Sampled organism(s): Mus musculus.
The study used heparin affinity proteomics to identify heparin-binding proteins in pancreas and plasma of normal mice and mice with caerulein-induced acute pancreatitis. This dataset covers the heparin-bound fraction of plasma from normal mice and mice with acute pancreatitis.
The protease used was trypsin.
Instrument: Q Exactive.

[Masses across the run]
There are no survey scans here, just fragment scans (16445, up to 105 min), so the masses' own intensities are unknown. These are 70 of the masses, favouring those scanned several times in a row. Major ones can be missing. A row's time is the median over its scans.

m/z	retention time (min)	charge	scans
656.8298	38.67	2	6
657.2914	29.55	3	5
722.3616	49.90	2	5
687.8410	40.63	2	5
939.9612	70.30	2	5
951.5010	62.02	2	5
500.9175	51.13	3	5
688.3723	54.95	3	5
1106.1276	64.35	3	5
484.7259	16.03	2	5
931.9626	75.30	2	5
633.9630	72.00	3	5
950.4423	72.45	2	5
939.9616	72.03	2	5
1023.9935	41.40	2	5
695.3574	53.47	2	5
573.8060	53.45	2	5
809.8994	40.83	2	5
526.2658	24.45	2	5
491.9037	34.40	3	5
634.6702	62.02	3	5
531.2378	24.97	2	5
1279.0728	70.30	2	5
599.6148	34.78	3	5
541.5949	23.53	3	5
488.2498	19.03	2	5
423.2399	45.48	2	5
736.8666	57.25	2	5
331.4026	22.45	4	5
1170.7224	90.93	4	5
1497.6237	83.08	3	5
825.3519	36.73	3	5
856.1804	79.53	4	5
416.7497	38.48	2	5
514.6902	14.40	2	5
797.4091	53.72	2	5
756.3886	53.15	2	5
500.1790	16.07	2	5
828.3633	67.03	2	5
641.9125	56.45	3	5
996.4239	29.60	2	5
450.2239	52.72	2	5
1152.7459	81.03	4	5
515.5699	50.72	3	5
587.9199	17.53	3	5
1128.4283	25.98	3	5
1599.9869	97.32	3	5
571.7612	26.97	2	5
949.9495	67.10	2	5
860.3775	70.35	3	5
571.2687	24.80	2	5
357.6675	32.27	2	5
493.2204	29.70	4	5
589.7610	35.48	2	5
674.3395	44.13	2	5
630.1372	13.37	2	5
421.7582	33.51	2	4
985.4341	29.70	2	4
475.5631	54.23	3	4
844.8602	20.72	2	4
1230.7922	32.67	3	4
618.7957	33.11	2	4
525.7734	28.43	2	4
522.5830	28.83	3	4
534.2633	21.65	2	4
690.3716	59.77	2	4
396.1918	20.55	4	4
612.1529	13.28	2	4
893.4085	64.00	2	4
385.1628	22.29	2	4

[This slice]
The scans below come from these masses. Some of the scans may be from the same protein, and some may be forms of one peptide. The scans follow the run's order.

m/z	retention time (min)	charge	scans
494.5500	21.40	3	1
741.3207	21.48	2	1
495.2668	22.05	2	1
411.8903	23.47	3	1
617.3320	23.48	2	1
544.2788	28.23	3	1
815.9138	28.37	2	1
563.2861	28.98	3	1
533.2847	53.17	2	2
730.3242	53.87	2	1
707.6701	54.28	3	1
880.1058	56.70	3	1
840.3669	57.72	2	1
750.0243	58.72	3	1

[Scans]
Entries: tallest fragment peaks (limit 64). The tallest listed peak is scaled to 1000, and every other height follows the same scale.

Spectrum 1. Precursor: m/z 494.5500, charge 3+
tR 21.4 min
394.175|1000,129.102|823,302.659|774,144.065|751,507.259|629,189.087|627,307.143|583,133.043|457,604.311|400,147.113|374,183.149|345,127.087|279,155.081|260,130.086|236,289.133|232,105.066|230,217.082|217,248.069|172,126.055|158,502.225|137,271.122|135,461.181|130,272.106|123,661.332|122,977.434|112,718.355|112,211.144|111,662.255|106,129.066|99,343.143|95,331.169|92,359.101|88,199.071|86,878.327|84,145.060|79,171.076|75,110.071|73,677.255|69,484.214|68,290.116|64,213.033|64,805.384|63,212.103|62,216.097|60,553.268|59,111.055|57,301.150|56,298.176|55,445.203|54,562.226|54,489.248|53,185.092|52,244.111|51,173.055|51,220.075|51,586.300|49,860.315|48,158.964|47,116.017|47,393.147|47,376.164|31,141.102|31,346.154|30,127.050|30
Fragment assignments: y1 +K = 147.113, y2 +C(cam) = 307.143, y3 +S = 394.175, y4 +L = 507.259, y5 +P = 604.311, y5++ = 302.659, y6 +G = 661.332, y6++ = 331.169, y7 +G = 718.355, y8 +S = 805.384, y10 +GD = 977.434, y11++ +K = 553.268, b2 +DT = 217.082, b5 +C(cam)KG = 562.226, b6 +D = 677.255, b9 +SGG = 878.327, y1-H2O = 129.102, y1-NH3 = 130.086, y2-H2O = 289.133, y2-NH3 = 290.116, y3-H2O = 376.164, y4-H2O = 489.248, y5-H2O = 586.300, b2-H2O = 199.071, b3-H2O = 359.101, b9-H2O = 860.315, a2 = 189.087, internal SG-H2O = 127.050, internal GP-CO = 127.087, internal SG = 145.060, internal GP = 155.081, internal GD = 173.055, internal PL-CO = 183.149, internal PL = 211.144, internal GGP = 212.103, internal SC(cam)-CO = 220.075, internal SC(cam) = 248.069, internal PLS = 298.176, internal KGD = 301.150, internal C(cam)KG = 346.154, internal C(cam)KGD = 461.181, immonium C(cam) = 133.043
Match: DTC(cam)KGDSGGPLSC(cam)K
Confidence: 99%
From: Coagulation factor XI (F11, Q91Y47)

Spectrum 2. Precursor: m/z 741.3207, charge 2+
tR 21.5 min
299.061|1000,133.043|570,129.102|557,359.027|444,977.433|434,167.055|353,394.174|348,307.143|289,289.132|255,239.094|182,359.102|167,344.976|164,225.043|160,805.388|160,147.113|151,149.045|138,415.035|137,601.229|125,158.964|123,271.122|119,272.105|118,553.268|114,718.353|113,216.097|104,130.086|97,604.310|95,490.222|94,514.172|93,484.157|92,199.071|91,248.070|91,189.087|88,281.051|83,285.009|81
The same neutral mass as scan 1, in a different charge state and at about the same time. Shared peaks include that scan's y1, y2, y3, y5, y7, y8, y10 and y11++.
Fragment assignments: y1 +K = 147.113, y2 +C(cam) = 307.143, y3 +S = 394.174, y5 +PL = 604.310, y7 +GG = 718.353, y8 +S = 805.388, y10 +GD = 977.433, y11++ +K = 553.268, y1-H2O = 129.102, y1-NH3 = 130.086, y2-H2O = 289.132, b2-H2O = 199.071, b3-H2O = 359.102, a2 = 189.087, immonium C(cam) = 133.043
Match: DTC(cam)KGDSGGPLSC(cam)K
Confidence: 99%
From: Coagulation factor XI (F11, Q91Y47)

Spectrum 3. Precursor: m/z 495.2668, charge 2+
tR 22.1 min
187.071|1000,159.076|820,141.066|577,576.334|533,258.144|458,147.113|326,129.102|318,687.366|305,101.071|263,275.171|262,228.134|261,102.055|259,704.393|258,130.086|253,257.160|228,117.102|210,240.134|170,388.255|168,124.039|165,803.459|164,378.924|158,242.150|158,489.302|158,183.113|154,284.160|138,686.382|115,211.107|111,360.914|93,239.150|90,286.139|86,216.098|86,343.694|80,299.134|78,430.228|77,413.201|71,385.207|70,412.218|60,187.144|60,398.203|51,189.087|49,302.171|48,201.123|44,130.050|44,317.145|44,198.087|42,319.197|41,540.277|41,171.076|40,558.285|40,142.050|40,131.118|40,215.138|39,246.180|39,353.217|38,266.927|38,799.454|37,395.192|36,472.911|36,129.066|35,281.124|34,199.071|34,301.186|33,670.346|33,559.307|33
Fragment assignments: y1 +K = 147.113, y2 +Q = 275.171, y3 +L = 388.255, y4 +T = 489.302, y5 +S = 576.334, y6 +Q = 704.393, y7 +V = 803.459, b2 +GE = 187.071, b3 +V = 286.139, y1-H2O = 129.102, y1-NH3 = 130.086, y2-H2O = 257.160, y5-NH3 = 559.307, y6-H2O = 686.382, y6-NH3 = 687.366, y6-H2O++ = 343.694, a2 = 159.076, a3 = 258.144, internal ST-H2O = 171.076, internal TL-CO = 187.144, internal ST = 189.087, internal QS-H2O = 198.087, internal TL = 215.138, internal QS = 216.098, internal VQ = 228.134, internal LQ = 242.150, internal STL-H2O = 284.160, internal QST-H2O = 299.134, internal STL = 302.171, internal QST = 317.145, internal QSTL = 430.228, immonium Q = 101.071, immonium E = 102.055
Match: GEVQSTLQK
Confidence: 99%
From: Coagulation factor XI (F11, Q91Y47)

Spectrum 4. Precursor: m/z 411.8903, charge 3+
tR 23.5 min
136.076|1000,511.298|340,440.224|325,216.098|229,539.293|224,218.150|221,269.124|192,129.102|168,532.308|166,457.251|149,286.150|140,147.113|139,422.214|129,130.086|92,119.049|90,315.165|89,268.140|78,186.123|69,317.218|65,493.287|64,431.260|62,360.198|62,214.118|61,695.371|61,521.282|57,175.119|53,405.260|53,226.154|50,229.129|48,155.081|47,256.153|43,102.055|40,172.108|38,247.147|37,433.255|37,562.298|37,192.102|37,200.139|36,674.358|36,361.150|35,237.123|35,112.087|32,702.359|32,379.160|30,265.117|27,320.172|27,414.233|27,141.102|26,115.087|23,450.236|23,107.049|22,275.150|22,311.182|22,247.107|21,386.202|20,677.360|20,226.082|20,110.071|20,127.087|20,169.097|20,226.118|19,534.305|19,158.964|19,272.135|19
Fragment assignments: y1 +K = 147.113, y2 +A = 218.150, y3 +V = 317.218, y4 +N = 431.260, y5 +T = 532.308, y6 +Y = 695.371, b2 +ER = 286.150, b4 +PG = 440.224, b5 +V = 539.293, b6 +Y = 702.359, y1-H2O = 129.102, y1-NH3 = 130.086, y2-H2O = 200.139, y4-NH3 = 414.233, y6-H2O = 677.360, b2-H2O = 268.140, b2-NH3 = 269.124, b4-H2O = 422.214, b5-H2O = 521.282, a1 = 102.055, a5 = 511.298, a6 = 674.358, internal PG-CO = 127.087, internal PG = 155.081, internal NV-CO = 186.123, internal NV = 214.118, internal TN = 216.098, internal YT-CO = 237.123, internal YT-H2O = 247.107, internal YT = 265.117, internal RPG = 311.182, internal TNV = 315.165, internal YTN-H2O = 361.150, internal YTN = 379.160, internal TNVA = 386.202, immonium R-NH3 = 112.087, immonium Y = 136.076
Match: ERPGVYTNVAK
Confidence: 99%
From: Coagulation factor XI (F11, Q91Y47)

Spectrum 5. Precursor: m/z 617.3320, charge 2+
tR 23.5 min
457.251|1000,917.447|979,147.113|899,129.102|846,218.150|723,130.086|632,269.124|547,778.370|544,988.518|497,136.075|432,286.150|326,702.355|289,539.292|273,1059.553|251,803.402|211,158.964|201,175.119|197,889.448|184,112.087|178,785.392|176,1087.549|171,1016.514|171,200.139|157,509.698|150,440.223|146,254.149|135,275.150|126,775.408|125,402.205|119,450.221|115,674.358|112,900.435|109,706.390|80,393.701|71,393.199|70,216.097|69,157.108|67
Same neutral mass as scan 4, at another charge and at about the same time. Shared peaks include scan 4's b2, b4, b5, b6, y1 and y2.
Fragment assignments: y1 +K = 147.113, y2 +A = 218.150, b2 +ER = 286.150, b4 +PG = 440.223, b5 +V = 539.292, b6 +Y = 702.355, b7 +T = 803.402, b7++ = 402.205, b8 +N = 917.447, b9 +V = 1016.514, b10 +A = 1087.549, y1-H2O = 129.102, y1-NH3 = 130.086, y2-H2O = 200.139, b2-NH3 = 269.124, b7-H2O = 785.392, b7-H2O++ = 393.199, b8-H2O++ = 450.221, a6 = 674.358, a7 = 775.408, a8 = 889.448, a9 = 988.518, a10 = 1059.553, internal TN = 216.097, internal PGV = 254.149, immonium R-NH3 = 112.087, immonium Y = 136.075, b7-H2O++ iso1 = 393.701
Match: ERPGVYTNVAK
Confidence: 99%
From: Coagulation factor XI (F11, Q91Y47)

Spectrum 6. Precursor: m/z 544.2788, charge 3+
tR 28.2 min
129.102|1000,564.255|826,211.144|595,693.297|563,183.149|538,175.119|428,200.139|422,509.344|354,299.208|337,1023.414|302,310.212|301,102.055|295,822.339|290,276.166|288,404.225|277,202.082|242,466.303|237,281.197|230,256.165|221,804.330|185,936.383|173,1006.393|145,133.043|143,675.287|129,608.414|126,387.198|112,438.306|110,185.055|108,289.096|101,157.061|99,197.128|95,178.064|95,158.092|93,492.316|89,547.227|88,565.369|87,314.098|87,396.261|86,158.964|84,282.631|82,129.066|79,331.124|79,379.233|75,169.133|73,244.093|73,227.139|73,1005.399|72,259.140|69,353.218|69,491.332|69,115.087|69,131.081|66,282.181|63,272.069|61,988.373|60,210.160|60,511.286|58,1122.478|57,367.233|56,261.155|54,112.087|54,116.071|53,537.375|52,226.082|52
Fragment assignments: y1 +R = 175.119, y2 +T = 276.166, y3 +Q = 404.225, y4 +C(cam) = 564.255, y4++ = 282.631, y5 +E = 693.297, y6 +E = 822.339, y7 +N = 936.383, y8 +S = 1023.414, y9 +V = 1122.478, b2 +AK = 200.139, b3 +V = 299.208, b4 +P = 396.261, b5 +L = 509.344, b6 +V = 608.414, y1-NH3 = 158.092, y2-NH3 = 259.140, y3-NH3 = 387.198, y4-NH3 = 547.227, y5-H2O = 675.287, y6-H2O = 804.330, y8-H2O = 1005.399, y8-NH3 = 1006.393, b3-H2O = 281.197, b3-NH3 = 282.181, b4-NH3 = 379.233, b5-H2O = 491.332, b5-NH3 = 492.316, internal VP-CO = 169.133, internal PL-CO = 183.149, internal VP = 197.128, internal SN = 202.082, internal PL = 211.144, internal NE-H2O = 226.082, internal NE = 244.093, internal C(cam)Q = 289.096, internal VPL = 310.212, internal SNE = 331.124, internal KVPL = 438.306, internal PLVSN = 511.286, immonium E = 102.055, immonium R-NH3 = 112.087, immonium C(cam) = 133.043
Match: AKVPLVSNEEC(cam)QTR
Confidence: 98%
From: Coagulation factor XI (F11, Q91Y47)

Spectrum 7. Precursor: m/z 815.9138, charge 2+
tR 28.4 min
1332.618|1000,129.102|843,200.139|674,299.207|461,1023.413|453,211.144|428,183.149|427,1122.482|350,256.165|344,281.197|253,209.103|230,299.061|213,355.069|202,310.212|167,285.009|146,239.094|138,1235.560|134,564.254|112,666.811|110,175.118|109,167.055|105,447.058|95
The same neutral mass as scan 6, in a different charge state and at about the same time. Shared peaks include scan 6's b2, b3, y1, y4, y8 and y9.
Fragment assignments: y1 +R = 175.118, y4 +C(cam)QT = 564.254, y8 = 1023.413, y9 +V = 1122.482, y10 +L = 1235.560, y11 +P = 1332.618, y11++ = 666.811, b2 +AK = 200.139, b3 +V = 299.207, b3-H2O = 281.197, internal PL-CO = 183.149, internal PL = 211.144, internal VPL = 310.212
Match: AKVPLVSNEEC(cam)QTR
Confidence: 99%
From: Coagulation factor XI (F11, Q91Y47)

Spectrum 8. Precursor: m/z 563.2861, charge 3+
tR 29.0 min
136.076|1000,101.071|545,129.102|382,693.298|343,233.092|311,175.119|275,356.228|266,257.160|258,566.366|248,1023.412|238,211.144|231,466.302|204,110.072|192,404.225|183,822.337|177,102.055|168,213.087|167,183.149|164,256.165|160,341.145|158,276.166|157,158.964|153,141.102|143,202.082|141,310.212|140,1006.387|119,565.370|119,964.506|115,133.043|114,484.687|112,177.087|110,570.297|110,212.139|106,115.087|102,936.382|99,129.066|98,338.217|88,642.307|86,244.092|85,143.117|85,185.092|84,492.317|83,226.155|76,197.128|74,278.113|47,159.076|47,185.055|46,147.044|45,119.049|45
Relative to scan 6, the neutral mass is about 57.02 Da heavier. Shared peaks include that scan's y1, y2, y3, y5, y6, y7 and y8. Shifted by that mass: that scan's b2 to 257.160, b3 to 356.228, b5 to 566.366.
Fragment assignments: y1 +R = 175.119, y2 +T = 276.166, y3 +Q = 404.225, y5 +EC(cam) = 693.298, y6 +E = 822.337, y7 +N = 936.382, y8 +S = 1023.412, b1 +(cam)-A = 129.066, b2 +K = 257.160, b3 +V = 356.228, b5 +PL = 566.366, y8-NH3 = 1006.387, b3-H2O = 338.217, a1 = 101.071, internal VPL = 310.212, immonium E = 102.055, immonium C(cam) = 133.043
Match: (cam)-AKVPLVSNEEC(cam)QTR
Confidence: 85%
From: Coagulation factor XI (F11, Q91Y47)

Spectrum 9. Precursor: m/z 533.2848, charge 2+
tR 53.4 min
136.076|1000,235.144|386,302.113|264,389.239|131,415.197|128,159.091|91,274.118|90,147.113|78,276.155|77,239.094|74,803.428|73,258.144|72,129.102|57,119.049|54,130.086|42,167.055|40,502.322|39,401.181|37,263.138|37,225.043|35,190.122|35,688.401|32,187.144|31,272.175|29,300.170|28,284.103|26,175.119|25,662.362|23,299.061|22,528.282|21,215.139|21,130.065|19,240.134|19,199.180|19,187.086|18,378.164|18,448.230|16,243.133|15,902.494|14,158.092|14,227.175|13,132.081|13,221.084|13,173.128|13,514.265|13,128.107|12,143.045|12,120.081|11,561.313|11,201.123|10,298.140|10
Fragment assignments: y1 +K = 147.113, y2 +E = 276.155, y3 +L = 389.239, y4 +I = 502.322, y5 +W = 688.401, y6 +D = 803.428, y7 +V = 902.494, b2 +YV = 263.138, b3 +D = 378.164, y1-H2O = 129.102, y1-NH3 = 130.086, y2-H2O = 258.144, a2 = 235.144, internal IL-CO = 199.180, internal LE-CO = 215.139, internal IL = 227.175, internal LE = 243.133, internal WI-CO = 272.175, internal DW-CO = 274.118, internal WI = 300.170, internal DW = 302.113, internal VDW = 401.181, internal DWI = 415.197, internal VDWI = 514.265, internal DWIL = 528.282, immonium Y = 136.076, immonium W = 159.091
Match: YVDWILEK
Confidence: 99%
From: Coagulation factor XI (F11, Q91Y47)

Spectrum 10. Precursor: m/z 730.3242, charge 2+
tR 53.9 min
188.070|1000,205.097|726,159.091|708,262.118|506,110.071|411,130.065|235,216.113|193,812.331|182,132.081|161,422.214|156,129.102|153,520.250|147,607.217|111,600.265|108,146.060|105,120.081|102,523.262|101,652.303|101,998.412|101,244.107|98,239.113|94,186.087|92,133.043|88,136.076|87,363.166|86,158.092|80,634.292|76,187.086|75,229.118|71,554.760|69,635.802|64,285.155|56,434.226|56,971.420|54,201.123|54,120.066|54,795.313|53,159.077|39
Fragment assignments: y1 +W = 205.097, y2 +G = 262.118, y3 +T = 363.166, b2 +NA = 186.087, b3 +V = 285.155, b4 +H = 422.214, b5 +T = 523.262, b6 +E = 652.303, b7 +C(cam) = 812.331, b8 +W = 998.412, y1-H2O = 187.086, y2-H2O = 244.107, b6-H2O = 634.292, b7-NH3 = 795.313, a2 = 158.092, internal TG = 159.077, internal VT = 201.123, internal HT = 239.113, immonium H = 110.071, immonium C(cam) = 133.043, immonium W = 159.091
Match: NAVHTEC(cam)WVTGW
Confidence: 99%
From: Coagulation factor XI (F11, Q91Y47)

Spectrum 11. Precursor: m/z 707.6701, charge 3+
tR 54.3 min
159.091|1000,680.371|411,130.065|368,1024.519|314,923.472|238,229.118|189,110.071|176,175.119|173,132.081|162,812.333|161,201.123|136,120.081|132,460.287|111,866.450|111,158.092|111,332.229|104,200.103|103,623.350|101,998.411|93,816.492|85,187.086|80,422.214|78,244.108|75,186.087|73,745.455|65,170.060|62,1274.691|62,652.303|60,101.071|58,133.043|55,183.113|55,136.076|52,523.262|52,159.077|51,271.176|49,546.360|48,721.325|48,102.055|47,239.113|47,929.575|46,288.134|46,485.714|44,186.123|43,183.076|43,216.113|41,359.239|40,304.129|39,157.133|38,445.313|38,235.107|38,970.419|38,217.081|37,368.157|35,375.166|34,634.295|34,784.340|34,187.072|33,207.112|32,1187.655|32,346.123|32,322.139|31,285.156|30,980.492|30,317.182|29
Against scan 10, this peptide measures about 661.35 Da heavier. The peaks in common include scan 10's b2, b3, b4, b5, b6, b7 and b8. Shifted by that mass: that scan's y1 to 866.450 (y7 here), y2 to 923.472 (y8 here), y3 to 1024.519 (y9 here).
Fragment assignments: y1 +R = 175.119, y3 +AL = 359.239, y4 +T = 460.287, y5 +Y = 623.350, y6 +G = 680.371, y7 +W = 866.450, y8 +G = 923.472, y9 +T = 1024.519, b2 +NA = 186.087, b3 +V = 285.156, b4 +H = 422.214, b5 +T = 523.262, b6 +E = 652.303, b7 +C(cam) = 812.333, b8 +W = 998.411, b12++ = 721.325, y2-NH3 = 271.176, b6-H2O = 634.295, a2 = 158.092, a7 = 784.340, a8 = 970.419, internal TG = 159.077, internal VT-H2O = 183.113, internal VT = 201.123, internal GW-CO = 216.113, internal HT = 239.113, internal GW = 244.108, internal GYT-H2O = 304.129, internal GYT = 322.139, internal HTE = 368.157, immonium E = 102.055, immonium H = 110.071, immonium C(cam) = 133.043, immonium Y = 136.076, immonium W = 159.091
Match: NAVHTEC(cam)WVTGWGYTALR
Confidence: 99%
From: Coagulation factor XI (F11, Q91Y47)

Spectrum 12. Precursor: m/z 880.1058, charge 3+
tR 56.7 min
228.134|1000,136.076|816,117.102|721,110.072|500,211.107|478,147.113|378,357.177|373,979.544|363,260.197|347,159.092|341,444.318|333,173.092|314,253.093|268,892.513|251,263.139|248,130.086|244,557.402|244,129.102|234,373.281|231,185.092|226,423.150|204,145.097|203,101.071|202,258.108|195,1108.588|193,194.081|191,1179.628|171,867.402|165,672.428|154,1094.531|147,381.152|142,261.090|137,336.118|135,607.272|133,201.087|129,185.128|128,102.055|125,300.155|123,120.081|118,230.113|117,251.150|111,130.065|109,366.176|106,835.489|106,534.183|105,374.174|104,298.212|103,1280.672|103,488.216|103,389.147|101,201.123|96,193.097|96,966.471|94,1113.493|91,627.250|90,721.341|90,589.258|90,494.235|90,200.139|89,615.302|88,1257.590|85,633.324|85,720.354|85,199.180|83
Fragment assignments: y1 +K = 147.113, y2 +L = 260.197, y3 +L = 373.281, y4 +A = 444.318, y5 +I = 557.402, y6 +D = 672.428, y7 +Y = 835.489, y8 +G = 892.513, y9 +S = 979.544, y10 +E = 1108.588, y11 +A = 1179.628, y12 +T = 1280.672, b2 +VQ = 228.134, b3 +E = 357.177, b4 +M = 488.216, b8 = 966.471, b9 +Q = 1094.531, b10 +Y = 1257.590, y1-H2O = 129.102, y1-NH3 = 130.086, b2-NH3 = 211.107, b12-H2O++ = 721.341, a2 = 200.139, internal TA-CO = 145.097, internal TA = 173.092, internal IA = 185.128, internal AE = 201.087, internal QE-CO = 230.113, internal IH = 251.150, internal HD = 253.093, internal QE = 258.108, internal EM = 261.090, internal IAL = 298.212, internal DIA = 300.155, internal GYD = 336.118, internal IHD = 366.176, internal EMI = 374.174, internal HDQ = 381.152, internal QEM = 389.147, internal SGYD = 423.150, internal IHDQ = 494.235, immonium Q = 101.071, immonium E = 102.055, immonium H = 110.072, immonium Y = 136.076
Match: VQEMIIHDQYTTAESGYDIALLK
Confidence: 99%
From: Coagulation factor XI (F11, Q91Y47)

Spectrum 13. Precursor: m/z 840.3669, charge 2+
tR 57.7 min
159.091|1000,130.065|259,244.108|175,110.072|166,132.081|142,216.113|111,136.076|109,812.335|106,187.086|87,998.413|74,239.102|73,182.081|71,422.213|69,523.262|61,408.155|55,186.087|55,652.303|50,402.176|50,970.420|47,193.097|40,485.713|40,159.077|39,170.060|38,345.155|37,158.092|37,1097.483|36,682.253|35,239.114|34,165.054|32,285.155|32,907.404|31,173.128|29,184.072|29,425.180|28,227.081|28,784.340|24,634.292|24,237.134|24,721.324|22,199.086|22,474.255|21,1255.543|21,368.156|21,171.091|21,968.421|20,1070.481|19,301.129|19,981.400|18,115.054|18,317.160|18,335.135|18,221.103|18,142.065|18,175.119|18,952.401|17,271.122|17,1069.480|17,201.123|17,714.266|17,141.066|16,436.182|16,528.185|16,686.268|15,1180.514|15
Compared with scan 10, this peptide measures about 220.09 Da heavier. The peaks in common include that scan's b2, b3, b4, b5, b6, b7 and b8. Moved by the same mass: that scan's y1 to 425.180 (y3 here).
Fragment assignments: y1 +Y = 182.081, y2 +G = 239.102, y3 +W = 425.180, b2 +NA = 186.087, b3 +V = 285.155, b4 +H = 422.213, b5 +T = 523.262, b6 +E = 652.303, b7 +C(cam) = 812.335, b8 +W = 998.413, b9 +V = 1097.483, b11 +TG = 1255.543, b12++ +W = 721.324, b6-H2O = 634.292, b10-H2O = 1180.514, a2 = 158.092, a7 = 784.340, a8 = 970.420, a9 = 1069.480, internal TG-H2O = 141.066, internal TG = 159.077, internal VT-CO = 173.128, internal VT = 201.123, internal GW-CO = 216.113, internal HT-H2O = 221.103, internal VH = 237.134, internal HT = 239.114, internal GW = 244.108, internal GWG = 301.129, internal TGW = 345.155, internal HTE = 368.156, internal TGWG = 402.176, internal HTEC(cam) = 528.185, immonium H = 110.072, immonium Y = 136.076, immonium W = 159.091, a9 iso1 = 1070.481
Match: NAVHTEC(cam)WVTGWGY
Confidence: 99%
From: Coagulation factor XI (F11, Q91Y47)

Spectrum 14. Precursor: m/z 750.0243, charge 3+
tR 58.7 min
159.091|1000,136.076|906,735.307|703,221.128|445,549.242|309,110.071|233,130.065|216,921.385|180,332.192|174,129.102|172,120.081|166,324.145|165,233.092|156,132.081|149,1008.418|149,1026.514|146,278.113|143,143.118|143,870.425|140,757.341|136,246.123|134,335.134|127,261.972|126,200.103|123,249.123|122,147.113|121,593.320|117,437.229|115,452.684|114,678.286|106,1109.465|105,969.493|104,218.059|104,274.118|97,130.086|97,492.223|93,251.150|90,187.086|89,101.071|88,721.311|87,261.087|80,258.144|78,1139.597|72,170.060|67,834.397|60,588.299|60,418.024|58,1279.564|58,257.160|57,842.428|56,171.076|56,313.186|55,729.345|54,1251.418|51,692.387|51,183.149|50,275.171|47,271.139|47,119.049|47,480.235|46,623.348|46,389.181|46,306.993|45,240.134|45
Fragment assignments: y1 +K = 147.113, y2 +Q = 275.171, y3 +G = 332.192, y4 +C(cam) = 492.223, y5 +G = 549.242, y6 +E = 678.286, y7 +G = 735.307, y8 +W = 921.385, y9 +S = 1008.418, y10 +T = 1109.465, y12 +GI = 1279.564, b2 +YN = 278.113, b3 +G = 335.134, b6 +VWH = 757.341, b7 +L = 870.425, b8 +V = 969.493, b9 +G = 1026.514, b10 +I = 1139.597, y1-H2O = 129.102, y1-NH3 = 130.086, y2-H2O = 257.160, y2-NH3 = 258.144, y8-NH3++ = 452.684, b2-NH3 = 261.087, a6 = 729.345, a7 = 842.428, internal GC(cam) = 218.059, internal SW-CO = 246.123, internal HL = 251.150, internal NGV = 271.139, internal SW = 274.118, internal WH = 324.145, internal WHL = 437.229, internal GVWH = 480.235, immonium Q = 101.071, immonium H = 110.071, immonium Y = 136.076, immonium W = 159.091
Match: YNGVWHLVGITSWGEGC(cam)GQK
Confidence: 99%
From: Coagulation factor XI (F11, Q91Y47)

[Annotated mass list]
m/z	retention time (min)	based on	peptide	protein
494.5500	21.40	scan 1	DTC(cam)KGDSGGPLSC(cam)K	F11
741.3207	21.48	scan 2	DTC(cam)KGDSGGPLSC(cam)K	F11
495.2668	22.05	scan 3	GEVQSTLQK	F11
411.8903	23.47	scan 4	ERPGVYTNVAK	F11
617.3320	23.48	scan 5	ERPGVYTNVAK	F11
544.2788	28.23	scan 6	AKVPLVSNEEC(cam)QTR	F11
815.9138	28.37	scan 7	AKVPLVSNEEC(cam)QTR	F11
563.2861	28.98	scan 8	(cam)-AKVPLVSNEEC(cam)QTR	F11
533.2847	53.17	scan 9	YVDWILEK	F11
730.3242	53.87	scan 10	NAVHTEC(cam)WVTGW	F11
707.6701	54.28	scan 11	NAVHTEC(cam)WVTGWGYTALR	F11
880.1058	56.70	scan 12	VQEMIIHDQYTTAESGYDIALLK	F11
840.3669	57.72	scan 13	NAVHTEC(cam)WVTGWGY	F11
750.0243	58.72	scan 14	YNGVWHLVGITSWGEGC(cam)GQK	F11

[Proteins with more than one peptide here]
- Scans 1, 2, 3, 4, 5, 6, 7, 8, 9, 10, 11, 12, 13 and 14: 10 peptides of Coagulation factor XI (F11, Q91Y47). These scans cover residues 462-484, 507-547 and 568-620 of its 624 residues.